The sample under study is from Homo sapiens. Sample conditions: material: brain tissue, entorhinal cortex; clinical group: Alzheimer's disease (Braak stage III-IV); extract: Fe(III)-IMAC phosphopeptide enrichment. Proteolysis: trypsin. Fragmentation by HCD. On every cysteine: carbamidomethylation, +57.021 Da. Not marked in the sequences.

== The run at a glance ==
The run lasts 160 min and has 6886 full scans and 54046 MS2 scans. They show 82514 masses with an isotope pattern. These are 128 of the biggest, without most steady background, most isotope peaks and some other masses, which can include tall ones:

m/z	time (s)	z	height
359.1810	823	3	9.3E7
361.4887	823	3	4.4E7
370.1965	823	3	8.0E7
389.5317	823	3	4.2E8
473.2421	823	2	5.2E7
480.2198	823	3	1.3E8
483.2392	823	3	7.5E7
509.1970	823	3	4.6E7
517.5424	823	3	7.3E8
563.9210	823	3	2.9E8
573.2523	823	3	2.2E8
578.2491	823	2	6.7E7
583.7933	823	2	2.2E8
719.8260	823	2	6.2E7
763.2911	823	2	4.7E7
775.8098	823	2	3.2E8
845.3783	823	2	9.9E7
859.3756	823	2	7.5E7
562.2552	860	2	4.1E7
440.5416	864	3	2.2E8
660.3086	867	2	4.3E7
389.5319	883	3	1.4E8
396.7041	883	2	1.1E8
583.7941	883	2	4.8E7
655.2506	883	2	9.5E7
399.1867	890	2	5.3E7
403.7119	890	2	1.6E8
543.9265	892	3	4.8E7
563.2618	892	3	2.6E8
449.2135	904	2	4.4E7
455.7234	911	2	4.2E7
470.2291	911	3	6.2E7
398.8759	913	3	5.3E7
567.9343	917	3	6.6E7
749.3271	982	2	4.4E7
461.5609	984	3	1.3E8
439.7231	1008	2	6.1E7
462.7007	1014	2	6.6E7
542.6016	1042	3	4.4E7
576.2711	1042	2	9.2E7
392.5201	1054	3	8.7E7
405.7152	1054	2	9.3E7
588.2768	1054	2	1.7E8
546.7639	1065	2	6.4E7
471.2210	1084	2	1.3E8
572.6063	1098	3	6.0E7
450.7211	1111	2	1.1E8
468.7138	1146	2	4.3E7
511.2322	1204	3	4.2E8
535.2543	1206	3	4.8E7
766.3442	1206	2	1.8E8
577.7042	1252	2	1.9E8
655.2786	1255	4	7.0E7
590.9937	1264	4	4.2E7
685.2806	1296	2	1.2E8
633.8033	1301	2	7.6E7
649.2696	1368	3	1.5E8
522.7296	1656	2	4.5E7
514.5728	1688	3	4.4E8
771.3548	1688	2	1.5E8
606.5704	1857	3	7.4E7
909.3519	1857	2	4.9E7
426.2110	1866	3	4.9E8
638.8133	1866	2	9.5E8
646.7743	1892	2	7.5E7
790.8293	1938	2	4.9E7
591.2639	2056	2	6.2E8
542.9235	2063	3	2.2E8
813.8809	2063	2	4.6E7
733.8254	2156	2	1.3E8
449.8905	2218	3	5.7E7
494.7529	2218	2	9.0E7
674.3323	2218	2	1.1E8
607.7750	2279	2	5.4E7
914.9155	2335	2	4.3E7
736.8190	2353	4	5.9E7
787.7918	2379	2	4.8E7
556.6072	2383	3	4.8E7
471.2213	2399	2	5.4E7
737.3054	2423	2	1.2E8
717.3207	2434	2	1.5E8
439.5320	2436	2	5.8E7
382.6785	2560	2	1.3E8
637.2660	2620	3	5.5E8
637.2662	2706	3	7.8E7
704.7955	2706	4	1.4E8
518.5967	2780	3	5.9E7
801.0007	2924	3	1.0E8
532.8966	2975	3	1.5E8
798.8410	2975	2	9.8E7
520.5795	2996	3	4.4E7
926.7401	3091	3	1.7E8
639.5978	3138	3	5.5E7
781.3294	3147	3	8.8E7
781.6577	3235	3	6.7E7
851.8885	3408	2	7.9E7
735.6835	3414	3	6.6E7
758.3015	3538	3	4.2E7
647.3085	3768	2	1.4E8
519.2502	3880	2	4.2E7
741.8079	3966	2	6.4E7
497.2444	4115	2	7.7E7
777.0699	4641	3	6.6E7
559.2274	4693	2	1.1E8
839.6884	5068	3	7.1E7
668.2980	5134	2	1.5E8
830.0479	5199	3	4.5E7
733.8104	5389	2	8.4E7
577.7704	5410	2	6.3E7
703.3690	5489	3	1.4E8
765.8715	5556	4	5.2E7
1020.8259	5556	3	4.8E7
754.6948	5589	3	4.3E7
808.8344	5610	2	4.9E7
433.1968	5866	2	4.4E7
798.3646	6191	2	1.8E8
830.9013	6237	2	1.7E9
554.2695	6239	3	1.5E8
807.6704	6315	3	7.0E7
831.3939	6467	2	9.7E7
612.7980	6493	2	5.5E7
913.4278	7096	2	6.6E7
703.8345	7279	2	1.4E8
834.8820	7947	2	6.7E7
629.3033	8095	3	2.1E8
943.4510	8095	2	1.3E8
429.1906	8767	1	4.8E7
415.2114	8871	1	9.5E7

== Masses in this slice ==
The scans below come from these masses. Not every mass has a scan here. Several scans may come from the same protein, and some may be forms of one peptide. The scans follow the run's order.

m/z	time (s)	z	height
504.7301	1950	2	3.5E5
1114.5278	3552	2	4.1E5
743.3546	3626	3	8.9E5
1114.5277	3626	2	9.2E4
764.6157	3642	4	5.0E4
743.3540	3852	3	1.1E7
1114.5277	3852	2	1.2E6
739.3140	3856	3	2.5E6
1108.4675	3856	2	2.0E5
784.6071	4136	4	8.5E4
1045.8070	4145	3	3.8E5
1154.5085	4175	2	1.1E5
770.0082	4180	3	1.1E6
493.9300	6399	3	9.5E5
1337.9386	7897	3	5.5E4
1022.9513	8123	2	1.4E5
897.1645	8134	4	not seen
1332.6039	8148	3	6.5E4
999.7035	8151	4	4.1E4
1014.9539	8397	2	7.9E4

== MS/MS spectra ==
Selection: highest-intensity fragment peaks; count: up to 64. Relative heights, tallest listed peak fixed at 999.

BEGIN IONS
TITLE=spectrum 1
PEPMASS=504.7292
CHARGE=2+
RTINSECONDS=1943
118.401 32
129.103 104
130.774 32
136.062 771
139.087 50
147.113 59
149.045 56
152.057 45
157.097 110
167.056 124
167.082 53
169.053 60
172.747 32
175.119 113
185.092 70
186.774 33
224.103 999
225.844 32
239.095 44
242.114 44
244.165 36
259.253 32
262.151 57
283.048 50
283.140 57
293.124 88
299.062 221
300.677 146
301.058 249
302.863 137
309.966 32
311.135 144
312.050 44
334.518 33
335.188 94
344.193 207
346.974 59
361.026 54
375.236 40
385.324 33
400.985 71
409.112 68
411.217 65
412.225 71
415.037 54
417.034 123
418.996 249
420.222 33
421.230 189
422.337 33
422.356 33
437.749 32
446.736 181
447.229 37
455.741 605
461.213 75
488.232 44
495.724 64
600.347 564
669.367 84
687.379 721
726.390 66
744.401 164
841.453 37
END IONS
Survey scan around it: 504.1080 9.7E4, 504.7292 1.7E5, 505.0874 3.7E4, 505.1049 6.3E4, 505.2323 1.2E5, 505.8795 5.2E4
Fragment annotation:
* 175.119 = y1 +R
* 262.151 = y2 +S
* 375.236 = y3 +L
* 600.347 = y5 +PQ
* 300.677 = y5²⁺
* 687.379 = y6 +S
* 344.193 = y6²⁺
* 744.401 = y7 +G
* 841.453 = y8 +P
* 421.230 = y8²⁺
* 409.112 = b4
* 669.367 = y6-H2O
* 335.188 = y6-H2O²⁺
* 726.390 = y7-H2O
* 412.225 = y8-H2O²⁺
* 167.082 = b2-H3PO4
* 224.103 = b3-H3PO4
* 311.135 = b4-H3PO4
* 455.741 = prec-H3PO4²⁺
* 495.724 = prec-H2O²⁺
* 157.097 = int(SP-CO)
* 185.092 = int(SP)
* 242.114 = int(PGS)
Shortlist:
  S[Phospho]PGSPQLSR 99%

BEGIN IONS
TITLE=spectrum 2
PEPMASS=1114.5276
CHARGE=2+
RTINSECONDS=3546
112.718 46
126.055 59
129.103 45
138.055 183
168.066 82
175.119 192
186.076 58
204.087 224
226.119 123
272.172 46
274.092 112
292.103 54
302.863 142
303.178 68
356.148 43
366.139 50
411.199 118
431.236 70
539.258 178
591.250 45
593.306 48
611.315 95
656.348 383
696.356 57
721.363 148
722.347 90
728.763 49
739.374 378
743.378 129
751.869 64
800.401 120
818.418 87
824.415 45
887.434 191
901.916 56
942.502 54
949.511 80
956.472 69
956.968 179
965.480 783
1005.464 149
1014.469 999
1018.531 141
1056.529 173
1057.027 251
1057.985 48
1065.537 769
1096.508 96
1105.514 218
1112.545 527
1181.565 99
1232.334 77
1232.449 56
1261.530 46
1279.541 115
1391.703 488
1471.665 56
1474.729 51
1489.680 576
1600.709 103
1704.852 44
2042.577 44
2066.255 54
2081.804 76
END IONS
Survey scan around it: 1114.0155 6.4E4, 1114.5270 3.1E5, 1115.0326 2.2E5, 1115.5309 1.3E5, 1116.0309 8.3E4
Fragment annotation:
* 175.119 = y1 +R
* 303.178 = y2 +Q
* 431.236 = y3 +Q
* 656.348 = y5 +PQ
* 743.378 = y6 +S
* 800.401 = y7 +G
* 887.434 = y8 +S
* 1112.545 = y10 +PQ
* 1279.541 = y11 +S[Phospho]
* 1489.680 = y13 +PL
* 901.916 = y16²⁺ +GQQ
* 1014.469 = y18²⁺ +PQ
* 1057.985 = y19²⁺ +S
* 611.315 = b6
* 739.374 = b7 +Q
* 949.511 = b9 +PL
* 1181.565 = y11-H3PO4
* 1261.530 = y11-H2O
* 1391.703 = y13-H3PO4
* 1471.665 = y13-H2O
* 696.356 = y13-H3PO4²⁺
* 1600.709 = y14-NH3
* 824.415 = y15-H3PO4²⁺
* 1704.852 = y16-H3PO4
* 965.480 = y18-H3PO4²⁺
* 1005.464 = y18-H2O²⁺
* 593.306 = b6-H2O
* 721.363 = b7-H2O
* 722.347 = b7-NH3
* 818.418 = b8-H2O
* 1018.531 = b10-H3PO4
* 1474.729 = b15-H3PO4
* 1065.537 = prec-H3PO4²⁺
* 1105.514 = prec-H2O²⁺
* 226.119 = int(PQ)
* 411.199 = int(PQGQ)
* 539.258 = int(PQGQQ)
Shortlist:
  LSPQGQQPLS[Phospho]PQSGSPQQQR 99%

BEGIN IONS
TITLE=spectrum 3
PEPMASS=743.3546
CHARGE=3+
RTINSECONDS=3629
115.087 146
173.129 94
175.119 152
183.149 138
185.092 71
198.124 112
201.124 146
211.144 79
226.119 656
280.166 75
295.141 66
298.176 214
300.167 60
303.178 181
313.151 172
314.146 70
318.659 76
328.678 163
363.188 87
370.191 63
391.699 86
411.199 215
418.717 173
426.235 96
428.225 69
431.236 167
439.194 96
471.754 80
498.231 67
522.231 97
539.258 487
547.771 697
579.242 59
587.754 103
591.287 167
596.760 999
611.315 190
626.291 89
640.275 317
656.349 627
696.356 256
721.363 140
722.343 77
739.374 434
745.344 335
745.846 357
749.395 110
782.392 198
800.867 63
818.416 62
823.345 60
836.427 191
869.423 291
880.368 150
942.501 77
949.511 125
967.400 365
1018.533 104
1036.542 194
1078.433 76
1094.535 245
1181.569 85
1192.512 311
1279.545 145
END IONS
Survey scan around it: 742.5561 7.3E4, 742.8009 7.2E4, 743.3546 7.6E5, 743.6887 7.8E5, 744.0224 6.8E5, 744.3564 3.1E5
The same neutral mass as scan 2, at another charge. A modification may sit on another residue here, which would move the fragments between the two sites. Shared peaks include scan 2's b6, b7, b9, y1, y2, y3, y5 and y11.
Fragment annotation:
* 175.119 = y1 +R
* 303.178 = y2 +Q
* 431.236 = y3 +Q
* 656.349 = y5 +PQ
* 328.678 = y5²⁺
* 823.345 = y6 +S[Phospho]
* 880.368 = y7 +G
* 967.400 = y8 +S
* 1192.512 = y10 +PQ
* 596.760 = y10²⁺
* 1279.545 = y11 +S
* 640.275 = y11²⁺
* 745.344 = y13²⁺ +PL
* 201.124 = b2 +LS
* 298.176 = b3 +P
* 426.235 = b4 +Q
* 611.315 = b6 +GQ
* 739.374 = b7 +Q
* 836.427 = b8 +P
* 949.511 = b9 +L
* 1036.542 = b10 +S
* 363.188 = y6-H3PO4²⁺
* 782.392 = y7-H3PO4
* 391.699 = y7-H3PO4²⁺
* 869.423 = y8-H3PO4
* 1078.433 = y9-NH3
* 1094.535 = y10-H3PO4
* 547.771 = y10-H3PO4²⁺
* 587.754 = y10-H2O²⁺
* 1181.569 = y11-H3PO4
* 591.287 = y11-H3PO4²⁺
* 696.356 = y13-H3PO4²⁺
* 800.867 = y14-NH3²⁺
* 280.166 = b3-H2O
* 721.363 = b7-H2O
* 722.343 = b7-NH3
* 818.416 = b8-H2O
* 1018.533 = b10-H2O
* 173.129 = a2
* 183.149 = int(PL-CO)
* 185.092 = int(SP)
* 198.124 = int(PQ-CO)
* 211.144 = int(PL)
* 226.119 = int(PQ)
* 295.141 = int(SPQ-H2O)
* 313.151 = int(SPQ)
* 314.146 = int(QGQ)
* 411.199 = int(PQGQ)
* 539.258 = int(PQGQQ)
* 745.846 = y13²⁺ iso1
Shortlist:
  LSPQGQQPLSPQSGS[Phospho]PQQQR 99%

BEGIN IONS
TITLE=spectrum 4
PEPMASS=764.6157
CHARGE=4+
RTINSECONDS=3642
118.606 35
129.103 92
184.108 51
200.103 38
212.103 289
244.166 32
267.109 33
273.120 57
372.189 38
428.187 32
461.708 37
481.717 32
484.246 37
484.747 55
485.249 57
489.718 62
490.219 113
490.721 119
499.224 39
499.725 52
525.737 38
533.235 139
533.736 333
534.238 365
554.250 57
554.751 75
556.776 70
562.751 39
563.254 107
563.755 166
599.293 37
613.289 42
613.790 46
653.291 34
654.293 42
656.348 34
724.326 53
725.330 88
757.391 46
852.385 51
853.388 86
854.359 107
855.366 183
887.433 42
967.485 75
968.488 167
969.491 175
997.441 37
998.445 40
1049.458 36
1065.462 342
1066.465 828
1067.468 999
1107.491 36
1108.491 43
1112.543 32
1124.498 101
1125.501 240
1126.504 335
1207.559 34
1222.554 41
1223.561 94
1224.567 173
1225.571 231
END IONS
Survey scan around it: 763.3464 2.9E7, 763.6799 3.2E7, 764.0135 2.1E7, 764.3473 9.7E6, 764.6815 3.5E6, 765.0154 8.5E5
Fragment annotation:
* 656.348 = y5
* 372.189 = y6²⁺ +S
* 887.433 = y8 +SG
* 1112.543 = y10 +PQ
* 556.776 = y10²⁺
* 1108.491 = b10
* 554.751 = b10²⁺
* 654.293 = b7-H3PO4
Shortlist:
  SGS[Phospho]PSQQRLSPQGQQPLSPQSGSPQQQR 20%
  SGSPSQQRLS[Phospho]PQGQQPLSPQSGSPQQQR 15%
  S[Phospho]GSPSQQRLSPQGQQPLSPQSGSPQQQR 10%
  SGSPS[Phospho]QQRLSPQGQQPLSPQSGSPQQQR 10%

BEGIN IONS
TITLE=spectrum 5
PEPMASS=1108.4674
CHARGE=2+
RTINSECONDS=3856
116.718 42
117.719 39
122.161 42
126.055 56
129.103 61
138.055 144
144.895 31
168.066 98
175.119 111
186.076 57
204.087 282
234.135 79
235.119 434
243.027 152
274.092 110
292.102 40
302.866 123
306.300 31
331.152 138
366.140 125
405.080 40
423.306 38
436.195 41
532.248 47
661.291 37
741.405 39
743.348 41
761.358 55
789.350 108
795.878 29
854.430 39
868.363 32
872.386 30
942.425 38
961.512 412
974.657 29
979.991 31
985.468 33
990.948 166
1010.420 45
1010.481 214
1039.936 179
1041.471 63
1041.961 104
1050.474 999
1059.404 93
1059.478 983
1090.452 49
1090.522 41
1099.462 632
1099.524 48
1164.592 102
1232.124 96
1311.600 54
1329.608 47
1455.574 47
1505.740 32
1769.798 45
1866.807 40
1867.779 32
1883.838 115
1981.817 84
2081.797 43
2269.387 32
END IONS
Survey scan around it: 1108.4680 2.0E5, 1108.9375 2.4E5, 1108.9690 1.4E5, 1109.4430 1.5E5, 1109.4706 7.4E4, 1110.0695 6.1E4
Fragment annotation:
* 175.119 = y1 +R
* 532.248 = y4 +NQD
* 661.291 = y5 +E
* 789.350 = y6 +Q
* 1455.574 = y11
* 1867.779 = y15
* 1981.817 = y16 +N
* 1039.936 = y17²⁺ +P
* 235.119 = b2 +HP
* 436.195 = b4 +NS
* 761.358 = b7 +PLD
* 985.468 = y8-H3PO4
* 1099.524 = y9-H3PO4
* 1769.798 = y15-H3PO4
* 1883.838 = y16-H3PO4
* 942.425 = y16-H3PO4²⁺
* 990.948 = y17-H3PO4²⁺
* 331.152 = b3-H2O
* 743.348 = b7-H2O
* 872.386 = b8-H2O
* 1329.608 = b12-H3PO4
* 1059.478 = prec-H3PO4²⁺
* 1099.462 = prec-H2O²⁺
Shortlist:
  HPNSPLDEENLT[Phospho]QENQDR 99%

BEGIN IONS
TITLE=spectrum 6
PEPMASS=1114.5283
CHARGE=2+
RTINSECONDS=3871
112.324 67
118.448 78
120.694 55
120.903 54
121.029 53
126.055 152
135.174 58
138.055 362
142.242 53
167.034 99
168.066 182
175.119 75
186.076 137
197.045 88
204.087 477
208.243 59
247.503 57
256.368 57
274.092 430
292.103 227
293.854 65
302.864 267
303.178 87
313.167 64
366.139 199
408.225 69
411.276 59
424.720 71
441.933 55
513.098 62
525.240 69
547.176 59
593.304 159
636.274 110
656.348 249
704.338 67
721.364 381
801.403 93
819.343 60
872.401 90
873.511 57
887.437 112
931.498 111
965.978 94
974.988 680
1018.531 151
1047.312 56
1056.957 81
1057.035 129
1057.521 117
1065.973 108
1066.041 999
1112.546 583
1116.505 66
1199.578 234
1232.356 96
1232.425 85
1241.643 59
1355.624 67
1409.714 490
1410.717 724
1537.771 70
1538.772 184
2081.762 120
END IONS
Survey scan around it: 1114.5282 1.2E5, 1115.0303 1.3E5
Same neutral mass as scan 3, at another charge, but 4 min later. A modification may sit on another residue here, which would move the fragments between the two sites. The peaks in common include scan 3's y1, y2 and y5.
Fragment annotation:
* 175.119 = y1 +R
* 303.178 = y2 +Q
* 656.348 = y5 +PQQ
* 887.437 = y8 +SGS
* 1112.546 = y10 +PQ
* 1199.578 = y11 +S
* 1409.714 = y13 +PL
* 1537.771 = y14 +Q
* 819.343 = b7
* 1116.505 = b10 +PLS
* 965.978 = y18-NH3²⁺
* 408.225 = b4-H3PO4
* 593.304 = b6-H3PO4
* 721.364 = b7-H3PO4
* 931.498 = b9-H3PO4
* 1018.531 = b10-H3PO4
* 1410.717 = y13 iso1
Shortlist:
  LS[Phospho]PQGQQPLSPQSGSPQQQR 90%

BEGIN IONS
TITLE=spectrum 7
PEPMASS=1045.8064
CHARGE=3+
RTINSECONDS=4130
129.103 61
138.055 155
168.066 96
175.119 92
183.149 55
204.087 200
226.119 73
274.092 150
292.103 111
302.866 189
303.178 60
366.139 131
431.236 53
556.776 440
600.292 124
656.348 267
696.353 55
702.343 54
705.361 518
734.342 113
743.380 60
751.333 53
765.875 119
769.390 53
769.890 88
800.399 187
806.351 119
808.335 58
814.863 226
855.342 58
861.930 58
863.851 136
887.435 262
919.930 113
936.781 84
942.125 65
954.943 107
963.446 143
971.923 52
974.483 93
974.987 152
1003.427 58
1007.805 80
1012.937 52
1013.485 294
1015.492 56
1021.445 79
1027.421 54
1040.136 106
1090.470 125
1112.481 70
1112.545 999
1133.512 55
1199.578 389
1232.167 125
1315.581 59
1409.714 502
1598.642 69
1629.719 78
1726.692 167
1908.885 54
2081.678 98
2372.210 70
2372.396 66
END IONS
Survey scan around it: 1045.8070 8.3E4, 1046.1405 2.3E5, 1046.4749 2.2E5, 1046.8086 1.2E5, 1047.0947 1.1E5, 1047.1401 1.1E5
Compared with scan 6, the neutral mass is about 907.36 Da heavier. The peaks in common include that scan's y1, y2, y5, y8, y10, y11 and y13. Moved by the same mass: scan 6's b7 to 1726.692 (b15 here).
Fragment annotation:
* 175.119 = y1 +R
* 303.178 = y2 +Q
* 431.236 = y3 +Q
* 656.348 = y5 +PQ
* 743.380 = y6 +S
* 800.399 = y7 +G
* 887.435 = y8 +S
* 1015.492 = y9 +Q
* 1112.545 = y10 +P
* 556.776 = y10²⁺
* 1199.578 = y11 +S
* 600.292 = y11²⁺
* 1409.714 = y13 +PL
* 705.361 = y13²⁺
* 769.390 = y14²⁺ +Q
* 861.930 = y16²⁺ +GQ
* 974.483 = y18²⁺ +PQ
* 942.125 = y25³⁺
* 1021.445 = b9
* 1598.642 = b14
* 1726.692 = b15 +Q
* 863.851 = b15²⁺
* 696.353 = y13-H2O²⁺
* 1003.427 = b9-H2O
* 1090.470 = b10-H3PO4
* 1315.581 = b12-H3PO4
* 814.863 = b15-H3PO4²⁺
* 855.342 = b15-NH3²⁺
* 919.930 = b17-H3PO4²⁺
* 963.446 = b18-H3PO4²⁺
* 1040.136 = prec-NH3³⁺
* 226.119 = int(PQ)
* 769.890 = y14²⁺ iso1
* 974.987 = y18²⁺ iso1
Shortlist:
  SGS[Phospho]PSQQRLS[Phospho]PQGQQPLSPQSGSPQQQR 60%
  SGSPS[Phospho]QQRLS[Phospho]PQGQQPLSPQSGSPQQQR 25%
  S[Phospho]GSPSQQRLS[Phospho]PQGQQPLSPQSGSPQQQR 5%
  SGS[Phospho]PS[Phospho]QQRLSPQGQQPLSPQSGSPQQQR 5%

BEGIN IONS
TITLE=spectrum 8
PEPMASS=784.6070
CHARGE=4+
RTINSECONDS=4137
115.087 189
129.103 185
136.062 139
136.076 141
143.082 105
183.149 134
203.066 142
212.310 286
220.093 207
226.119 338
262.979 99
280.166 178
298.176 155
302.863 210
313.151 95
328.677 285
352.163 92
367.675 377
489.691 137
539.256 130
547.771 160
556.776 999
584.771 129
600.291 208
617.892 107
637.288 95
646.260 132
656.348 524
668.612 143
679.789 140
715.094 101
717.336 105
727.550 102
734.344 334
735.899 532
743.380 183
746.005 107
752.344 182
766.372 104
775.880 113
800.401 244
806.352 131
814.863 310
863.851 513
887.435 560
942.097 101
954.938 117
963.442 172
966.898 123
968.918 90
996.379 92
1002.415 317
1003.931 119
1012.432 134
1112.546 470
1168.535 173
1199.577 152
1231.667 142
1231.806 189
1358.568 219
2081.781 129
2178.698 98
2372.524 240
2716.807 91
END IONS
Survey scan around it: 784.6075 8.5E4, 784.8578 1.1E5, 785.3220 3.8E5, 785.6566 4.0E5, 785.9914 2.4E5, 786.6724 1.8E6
Fragment annotation:
* 656.348 = y5
* 328.677 = y5²⁺
* 743.380 = y6 +S
* 800.401 = y7 +G
* 887.435 = y8 +S
* 1112.546 = y10 +PQ
* 556.776 = y10²⁺
* 1199.577 = y11 +S
* 600.291 = y11²⁺
* 863.851 = b15²⁺
* 968.918 = b17²⁺ +PL
* 1012.432 = b18²⁺ +S
* 547.771 = y10-H2O²⁺
* 814.863 = b15-H3PO4²⁺
* 963.442 = b18-H3PO4²⁺
* 1003.931 = b18-NH3²⁺
* 280.166 = int(PLS-H2O)
* 298.176 = int(PLS)
* 313.151 = int(PSQ)
* 539.256 = int(PQGQQ)
Shortlist:
  SGS[Phospho]PSQQRLS[Phospho]PQGQQPLSPQSGSPQQQR 45%
  SGSPS[Phospho]QQRLS[Phospho]PQGQQPLSPQSGSPQQQR 20%
  S[Phospho]GS[Phospho]PSQQRLSPQGQQPLSPQSGSPQQQR 10%
  S[Phospho]GSPSQQRLS[Phospho]PQGQQPLSPQSGSPQQQR 10%

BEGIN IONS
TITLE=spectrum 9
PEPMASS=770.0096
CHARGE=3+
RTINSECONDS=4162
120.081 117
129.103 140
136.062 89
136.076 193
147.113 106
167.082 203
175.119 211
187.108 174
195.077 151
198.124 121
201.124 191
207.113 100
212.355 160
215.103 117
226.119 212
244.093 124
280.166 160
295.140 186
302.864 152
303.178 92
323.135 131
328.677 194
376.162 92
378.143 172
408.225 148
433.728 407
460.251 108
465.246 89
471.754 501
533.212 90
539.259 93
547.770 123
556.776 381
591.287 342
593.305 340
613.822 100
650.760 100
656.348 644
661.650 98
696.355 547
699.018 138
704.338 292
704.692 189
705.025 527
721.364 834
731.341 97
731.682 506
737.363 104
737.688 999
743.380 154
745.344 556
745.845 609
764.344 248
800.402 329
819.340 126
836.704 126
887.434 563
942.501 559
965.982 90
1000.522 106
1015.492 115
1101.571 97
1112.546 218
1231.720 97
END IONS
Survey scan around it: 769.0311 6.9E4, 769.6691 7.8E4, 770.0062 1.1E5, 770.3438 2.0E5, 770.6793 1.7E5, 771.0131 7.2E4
Relative to scan 6, this peptide measures about 79.96 Da heavier. Recurring here: that scan's b7, y1, y2, y5, y8 and y10.
Fragment annotation:
* 175.119 = y1 +R
* 303.178 = y2 +Q
* 656.348 = y5 +PQQ
* 328.677 = y5²⁺
* 743.380 = y6 +S
* 800.402 = y7 +G
* 887.434 = y8 +S
* 1015.492 = y9 +Q
* 1112.546 = y10 +P
* 556.776 = y10²⁺
* 745.344 = y13²⁺ +PLS[Phospho]
* 378.143 = b3 +LS[Phospho]P
* 819.340 = b7
* 547.770 = y10-H2O²⁺
* 591.287 = y11-H3PO4²⁺
* 696.355 = y13-H3PO4²⁺
* 280.166 = b3-H3PO4
* 408.225 = b4-H3PO4
* 465.246 = b5-H3PO4
* 593.305 = b6-H3PO4
* 721.364 = b7-H3PO4
* 198.124 = int(PQ-CO)
* 226.119 = int(PQ)
* 539.259 = int(PQGQQ)
* 745.845 = y13²⁺ iso1
Shortlist:
  LS[Phospho]PQGQQPLS[Phospho]PQSGSPQQQR 99%

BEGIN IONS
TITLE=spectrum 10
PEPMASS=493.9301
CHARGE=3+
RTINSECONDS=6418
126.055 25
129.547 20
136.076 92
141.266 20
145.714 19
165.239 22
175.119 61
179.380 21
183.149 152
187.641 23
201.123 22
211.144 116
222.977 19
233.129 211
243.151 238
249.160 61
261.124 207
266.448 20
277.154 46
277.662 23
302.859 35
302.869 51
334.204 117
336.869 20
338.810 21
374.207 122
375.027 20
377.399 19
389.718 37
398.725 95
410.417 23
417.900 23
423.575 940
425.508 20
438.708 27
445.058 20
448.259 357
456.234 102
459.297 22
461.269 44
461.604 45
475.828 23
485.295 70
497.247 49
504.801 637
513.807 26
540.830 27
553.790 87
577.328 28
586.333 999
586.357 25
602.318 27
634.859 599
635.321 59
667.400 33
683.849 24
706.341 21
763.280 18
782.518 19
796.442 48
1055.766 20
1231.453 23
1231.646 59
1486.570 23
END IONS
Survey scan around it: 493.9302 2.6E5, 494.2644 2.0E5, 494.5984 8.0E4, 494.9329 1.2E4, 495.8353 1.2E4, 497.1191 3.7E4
Fragment annotation:
* 175.119 = y1 +R
* 485.295 = y4 +PGR
* 243.151 = y4²⁺
* 497.247 = y8²⁺
* 553.790 = y9²⁺ +L
* 635.321 = y10²⁺ +Y
* 683.849 = y11²⁺ +P
* 456.234 = y11³⁺
* 211.144 = b2 +LP
* 374.207 = b3 +Y
* 586.357 = b5 +LV
* 277.662 = y5-H3PO4²⁺
* 667.400 = y6-H3PO4
* 334.204 = y6-H3PO4²⁺
* 796.442 = y7-H3PO4
* 398.725 = y7-H3PO4²⁺
* 438.708 = y7-H2O²⁺
* 448.259 = y8-H3PO4²⁺
* 504.801 = y9-H3PO4²⁺
* 586.333 = y10-H3PO4²⁺
* 634.859 = y11-H3PO4²⁺
* 183.149 = a2
* 461.269 = prec-H3PO4³⁺
* 233.129 = int(PY-CO)
* 249.160 = int(YL-CO)
* 261.124 = int(PY)
* 277.154 = int(YL)
* 602.318 = int(PYLVE)
* 136.076 = imm Y
* 461.604 = prec-H3PO4³⁺ iso1
Shortlist:
  LPYLVELS[Phospho]PGRR 99%

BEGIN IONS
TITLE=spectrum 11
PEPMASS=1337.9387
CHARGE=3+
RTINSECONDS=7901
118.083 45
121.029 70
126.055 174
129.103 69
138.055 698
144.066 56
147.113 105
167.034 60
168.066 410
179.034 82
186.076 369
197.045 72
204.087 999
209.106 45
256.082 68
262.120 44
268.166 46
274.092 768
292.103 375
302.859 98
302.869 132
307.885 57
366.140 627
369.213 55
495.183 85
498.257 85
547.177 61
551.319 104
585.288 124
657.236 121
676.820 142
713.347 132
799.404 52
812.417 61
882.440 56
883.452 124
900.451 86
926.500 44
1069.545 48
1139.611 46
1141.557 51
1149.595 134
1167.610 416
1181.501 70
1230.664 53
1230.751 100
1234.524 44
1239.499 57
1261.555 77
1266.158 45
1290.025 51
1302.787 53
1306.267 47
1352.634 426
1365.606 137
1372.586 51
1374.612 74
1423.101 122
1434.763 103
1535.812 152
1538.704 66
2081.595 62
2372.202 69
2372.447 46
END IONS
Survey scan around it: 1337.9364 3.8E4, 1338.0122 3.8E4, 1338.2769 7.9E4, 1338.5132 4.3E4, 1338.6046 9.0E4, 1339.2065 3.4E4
Fragment annotation:
* 147.113 = y1 +K
* 498.257 = y4 +STY
* 585.288 = y5 +S
* 713.347 = y6 +Q
* 812.417 = y7 +V
* 883.452 = y8 +A
* 1352.634 = y12
* 676.820 = y12²⁺
* 1538.704 = y14 +GE
* 1423.101 = y26²⁺
* 551.319 = b6
* 799.404 = b8 +TM[Oxidation]
* 900.451 = b9 +T
* 1167.610 = b12 +PAV
* 1434.763 = b15 +PAV
* 1535.812 = b16 +T
* 129.103 = y1-H2O
* 882.440 = b9-H2O
* 1149.595 = b12-H2O
* 1139.611 = a12
* 268.166 = int(PAV)
* 369.213 = int(TPAV)
Shortlist:
  GPSPLVTM[Oxidation]TPAVPAVTPVDEES[Phospho]SDGEPDQEAVQSSTYK 45%
  GPSPLVTM[Oxidation]TPAVPAVTPVDEESS[Phospho]DGEPDQEAVQSSTYK 40%

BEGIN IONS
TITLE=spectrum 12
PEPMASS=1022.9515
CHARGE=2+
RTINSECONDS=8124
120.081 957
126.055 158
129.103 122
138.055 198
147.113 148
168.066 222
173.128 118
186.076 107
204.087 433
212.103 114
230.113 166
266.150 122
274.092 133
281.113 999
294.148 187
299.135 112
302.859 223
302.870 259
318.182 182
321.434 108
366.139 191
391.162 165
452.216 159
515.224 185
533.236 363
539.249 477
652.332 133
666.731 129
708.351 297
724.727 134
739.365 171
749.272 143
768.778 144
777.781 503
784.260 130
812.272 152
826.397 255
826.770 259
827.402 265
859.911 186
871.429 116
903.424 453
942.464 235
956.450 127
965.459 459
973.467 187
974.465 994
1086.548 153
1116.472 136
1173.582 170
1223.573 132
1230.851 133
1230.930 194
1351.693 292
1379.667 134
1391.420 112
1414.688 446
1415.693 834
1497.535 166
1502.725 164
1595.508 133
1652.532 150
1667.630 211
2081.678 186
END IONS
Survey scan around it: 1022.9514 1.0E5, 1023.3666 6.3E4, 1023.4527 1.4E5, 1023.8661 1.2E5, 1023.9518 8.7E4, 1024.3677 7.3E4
Fragment annotation:
* 147.113 = y1 +K
* 294.148 = y2 +M[Oxidation]
* 452.216 = y4 +SA
* 539.249 = y5 +S
* 652.332 = y6 +L
* 739.365 = y7 +S
* 826.397 = y8 +S
* 973.467 = y9 +F
* 1086.548 = y10 +L
* 1173.582 = y11 +S
* 1414.688 = y14 +PGS
* 230.113 = b3 +AAS
* 129.103 = y1-H2O
* 212.103 = b3-H2O
* 533.236 = b6-H3PO4
* 974.465 = b11-H3PO4
* 120.081 = imm F
* 827.402 = y8 iso1
Shortlist:
  AASFSS[Phospho]PGSSLFSSLSSAM[Oxidation]K 65%
  AASFS[Phospho]SPGSSLFSSLSSAM[Oxidation]K 35%

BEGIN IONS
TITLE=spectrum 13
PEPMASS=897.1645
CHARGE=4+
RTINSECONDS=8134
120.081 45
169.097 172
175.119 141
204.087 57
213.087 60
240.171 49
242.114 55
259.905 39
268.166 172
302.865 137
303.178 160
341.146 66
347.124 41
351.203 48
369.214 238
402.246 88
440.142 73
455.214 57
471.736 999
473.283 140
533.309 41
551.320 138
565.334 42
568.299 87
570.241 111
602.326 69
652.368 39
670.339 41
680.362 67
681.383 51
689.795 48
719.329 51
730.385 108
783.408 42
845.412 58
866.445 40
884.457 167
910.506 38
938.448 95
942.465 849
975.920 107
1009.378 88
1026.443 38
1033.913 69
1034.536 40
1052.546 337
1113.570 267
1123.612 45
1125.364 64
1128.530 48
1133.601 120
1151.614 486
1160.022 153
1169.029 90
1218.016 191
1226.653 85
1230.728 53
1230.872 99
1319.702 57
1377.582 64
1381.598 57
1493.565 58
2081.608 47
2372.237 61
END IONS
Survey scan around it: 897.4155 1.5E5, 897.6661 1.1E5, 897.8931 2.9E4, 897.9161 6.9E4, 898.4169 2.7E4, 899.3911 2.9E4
Fragment annotation:
* 175.119 = y1 +R
* 303.178 = y2 +Q
* 402.246 = y3 +V
* 473.283 = y4 +A
* 602.326 = y5 +E
* 730.385 = y6 +Q
* 845.412 = y7 +D
* 942.465 = y8 +P
* 471.736 = y8²⁺
* 1128.530 = y10 +GE
* 1033.913 = y18²⁺
* 1218.016 = y22²⁺
* 242.114 = b3 +GPS
* 551.320 = b6 +PLV
* 652.368 = b7 +T
* 783.408 = b8 +M
* 884.457 = b9 +T
* 1052.546 = b11 +PA
* 1151.614 = b12 +V
* 1319.702 = b14 +PA
* 1169.029 = y22-H3PO4²⁺
* 533.309 = b6-H2O
* 866.445 = b9-H2O
* 1034.536 = b11-H2O
* 1133.601 = b12-H2O
* 1123.612 = a12
* 169.097 = int(PA)
* 213.087 = int(PD)
* 268.166 = int(PAV)
* 341.146 = int(PDQ)
* 369.214 = int(TPAV)
* 565.334 = int(PAVTPV)
* 570.241 = int(PVDEE)
Shortlist:
  GPSPLVTMTPAVPAVTPVDEES[Phospho]SDGEPDQEAVQR 40%
  GPSPLVTMTPAVPAVTPVDEESS[Phospho]DGEPDQEAVQR 40%
  GPSPLVTMTPAVPAVT[Phospho]PVDEESSDGEPDQEAVQR 15%

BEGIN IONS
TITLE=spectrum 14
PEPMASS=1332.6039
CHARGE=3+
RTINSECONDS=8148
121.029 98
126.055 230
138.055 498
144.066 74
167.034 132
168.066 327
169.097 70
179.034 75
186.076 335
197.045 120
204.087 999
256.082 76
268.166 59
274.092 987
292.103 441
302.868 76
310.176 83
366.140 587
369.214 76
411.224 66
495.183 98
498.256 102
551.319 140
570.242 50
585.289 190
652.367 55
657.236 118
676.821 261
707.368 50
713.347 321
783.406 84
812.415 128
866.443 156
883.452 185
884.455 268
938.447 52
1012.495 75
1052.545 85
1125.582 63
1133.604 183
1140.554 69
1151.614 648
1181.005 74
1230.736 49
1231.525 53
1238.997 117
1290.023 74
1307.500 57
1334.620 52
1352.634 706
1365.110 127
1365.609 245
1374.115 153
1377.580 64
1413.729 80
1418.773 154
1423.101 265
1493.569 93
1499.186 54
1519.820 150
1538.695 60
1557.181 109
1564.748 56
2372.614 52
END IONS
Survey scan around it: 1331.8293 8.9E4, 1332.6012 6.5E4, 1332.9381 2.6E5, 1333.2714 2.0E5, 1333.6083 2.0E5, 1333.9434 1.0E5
Fragment annotation:
* 310.176 = y2 +YK
* 411.224 = y3 +T
* 498.256 = y4 +S
* 585.289 = y5 +S
* 713.347 = y6 +Q
* 812.415 = y7 +V
* 883.452 = y8 +A
* 1012.495 = y9 +E
* 1140.554 = y10 +Q
* 1352.634 = y12 +PD
* 676.821 = y12²⁺
* 1538.695 = y14 +GE
* 1238.997 = y22²⁺
* 1423.101 = y26²⁺
* 551.319 = b6
* 652.367 = b7 +T
* 783.406 = b8 +M
* 884.455 = b9 +T
* 1052.545 = b11 +PA
* 1151.614 = b12 +V
* 1418.773 = b15 +PAV
* 1519.820 = b16 +T
* 1334.620 = y12-H2O
* 1374.115 = y26-H3PO4²⁺
* 866.443 = b9-H2O
* 1133.604 = b12-H2O
* 169.097 = int(PA)
* 268.166 = int(PAV)
* 369.214 = int(TPAV)
* 570.242 = int(PVDEE)
Shortlist:
  GPSPLVTMTPAVPAVTPVDEES[Phospho]SDGEPDQEAVQSSTYK 55%
  GPSPLVTMTPAVPAVTPVDEESS[Phospho]DGEPDQEAVQSSTYK 45%

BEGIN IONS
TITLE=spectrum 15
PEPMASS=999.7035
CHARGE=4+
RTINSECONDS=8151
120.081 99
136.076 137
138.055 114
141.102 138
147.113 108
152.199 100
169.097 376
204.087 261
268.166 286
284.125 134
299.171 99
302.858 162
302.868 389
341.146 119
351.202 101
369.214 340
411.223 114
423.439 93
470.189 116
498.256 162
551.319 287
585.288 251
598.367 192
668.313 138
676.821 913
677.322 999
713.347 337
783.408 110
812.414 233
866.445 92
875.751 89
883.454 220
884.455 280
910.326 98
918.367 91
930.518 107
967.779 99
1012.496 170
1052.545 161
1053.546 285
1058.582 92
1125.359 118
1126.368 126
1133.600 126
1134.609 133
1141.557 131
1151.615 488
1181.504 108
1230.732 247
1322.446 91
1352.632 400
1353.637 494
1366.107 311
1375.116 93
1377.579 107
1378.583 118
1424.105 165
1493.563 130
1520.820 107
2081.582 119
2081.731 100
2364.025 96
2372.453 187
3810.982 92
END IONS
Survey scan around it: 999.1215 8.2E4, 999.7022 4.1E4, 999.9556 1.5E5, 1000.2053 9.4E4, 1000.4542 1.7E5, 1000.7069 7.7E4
Fragment annotation:
* 147.113 = y1 +K
* 411.223 = y3 +TY
* 498.256 = y4 +S
* 585.288 = y5 +S
* 713.347 = y6 +Q
* 812.414 = y7 +V
* 883.454 = y8 +A
* 1012.496 = y9 +E
* 1352.632 = y12 +PDQ
* 676.821 = y12²⁺
* 551.319 = b6
* 783.408 = b8 +TM
* 884.455 = b9 +T
* 1052.545 = b11 +PA
* 1151.615 = b12 +V
* 668.313 = y12-NH3²⁺
* 866.445 = b9-H2O
* 1133.600 = b12-H2O
* 268.166 = int(PAV)
* 284.125 = int(GEP)
* 299.171 = int(AVQ)
* 341.146 = int(PDQ)
* 369.214 = int(TPAV)
* 470.189 = int(EPDQ)
* 136.076 = imm Y
* 677.322 = y12²⁺ iso1
* 1134.609 = b12-H2O iso1
* 1353.637 = y12 iso1
Shortlist:
  GPSPLVTMTPAVPAVT[Phospho]PVDEESSDGEPDQEAVQSSTYK 65%
  GPSPLVTMTPAVPAVTPVDEES[Phospho]SDGEPDQEAVQSSTYK 15%
  GPSPLVTMTPAVPAVTPVDEESS[Phospho]DGEPDQEAVQSSTYK 10%

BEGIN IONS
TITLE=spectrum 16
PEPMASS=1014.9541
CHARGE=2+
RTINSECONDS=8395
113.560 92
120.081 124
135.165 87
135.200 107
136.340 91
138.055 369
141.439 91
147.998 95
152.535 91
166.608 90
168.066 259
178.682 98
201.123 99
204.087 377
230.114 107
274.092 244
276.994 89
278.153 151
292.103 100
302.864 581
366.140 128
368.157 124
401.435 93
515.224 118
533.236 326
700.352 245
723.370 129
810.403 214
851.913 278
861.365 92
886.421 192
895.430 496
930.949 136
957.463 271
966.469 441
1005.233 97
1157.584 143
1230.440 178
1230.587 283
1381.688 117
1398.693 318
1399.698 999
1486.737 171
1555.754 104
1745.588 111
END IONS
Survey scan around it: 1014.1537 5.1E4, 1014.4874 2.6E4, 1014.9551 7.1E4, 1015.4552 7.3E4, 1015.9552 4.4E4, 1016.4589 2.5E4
Fragment annotation:
* 278.153 = y2 +MK
* 723.370 = y7
* 810.403 = y8 +S
* 957.463 = y9 +F
* 1157.584 = y11 +SL
* 1398.693 = y14 +PGS
* 230.114 = b3 +AAS
* 533.236 = b6-H3PO4
* 861.365 = b10-H3PO4
* 120.081 = imm F
Shortlist:
  AASFSS[Phospho]PGSSLFSSLSSAMK 65%
  AASFS[Phospho]SPGSSLFSSLSSAMK 25%

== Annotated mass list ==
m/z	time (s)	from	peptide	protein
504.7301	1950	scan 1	S[Phospho]PGSPQLSR	SYN3
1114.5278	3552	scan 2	LSPQGQQPLS[Phospho]PQSGSPQQQR	SYN3
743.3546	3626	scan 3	LSPQGQQPLSPQSGS[Phospho]PQQQR	SYN3
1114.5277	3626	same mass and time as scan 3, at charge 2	LSPQGQQPLSPQSGS[Phospho]PQQQR	SYN3
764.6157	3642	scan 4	SGS[Phospho]PSQQRLSPQGQQPLSPQSGSPQQQR (only a guess)	SYN3, if the peptide is right
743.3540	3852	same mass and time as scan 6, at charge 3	LS[Phospho]PQGQQPLSPQSGSPQQQR	SYN3
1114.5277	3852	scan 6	LS[Phospho]PQGQQPLSPQSGSPQQQR	SYN3
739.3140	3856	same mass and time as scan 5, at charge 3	HPNSPLDEENLT[Phospho]QENQDR	SERPINA3
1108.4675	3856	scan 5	HPNSPLDEENLT[Phospho]QENQDR	SERPINA3
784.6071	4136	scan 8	SGS[Phospho]PSQQRLS[Phospho]PQGQQPLSPQSGSPQQQR (only a guess)	SYN3, if the peptide is right
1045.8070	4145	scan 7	SGS[Phospho]PSQQRLS[Phospho]PQGQQPLSPQSGSPQQQR (site uncertain)	SYN3
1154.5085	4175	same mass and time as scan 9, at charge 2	LS[Phospho]PQGQQPLS[Phospho]PQSGSPQQQR	SYN3
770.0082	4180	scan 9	LS[Phospho]PQGQQPLS[Phospho]PQSGSPQQQR	SYN3
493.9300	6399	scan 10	LPYLVELS[Phospho]PGRR	AFDN
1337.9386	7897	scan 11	GPSPLVTM[Oxidation]TPAVPAVTPVDEES[Phospho]SDGEPDQEAVQSSTYK (site uncertain)	SIK3
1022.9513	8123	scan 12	AASFSS[Phospho]PGSSLFSSLSSAM[Oxidation]K (site uncertain)	SYN3
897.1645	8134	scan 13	GPSPLVTMTPAVPAVTPVDEES[Phospho]SDGEPDQEAVQR (site uncertain)	a variant or close relative of SIK3
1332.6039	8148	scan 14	GPSPLVTMTPAVPAVTPVDEES[Phospho]SDGEPDQEAVQSSTYK (site uncertain)	SIK3
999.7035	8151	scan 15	GPSPLVTMTPAVPAVT[Phospho]PVDEESSDGEPDQEAVQSSTYK (site uncertain)	SIK3
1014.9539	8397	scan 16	AASFSS[Phospho]PGSSLFSSLSSAMK (site uncertain)	SYN3

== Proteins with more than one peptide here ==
- Scans 1, 2, 3, 6, 7, 9, 12 and 16: 4 peptides of Synapsin-3 (SYN3, O14994). These scans cover residues 49-68 and 453-489 of its 580 residues. Scans 4 and 8 may belong here too.
- Scans 11, 13, 14 and 15: 2 peptides of Serine/threonine-protein kinase SIK3 (SIK3, Q9Y2K2) or of its close relatives.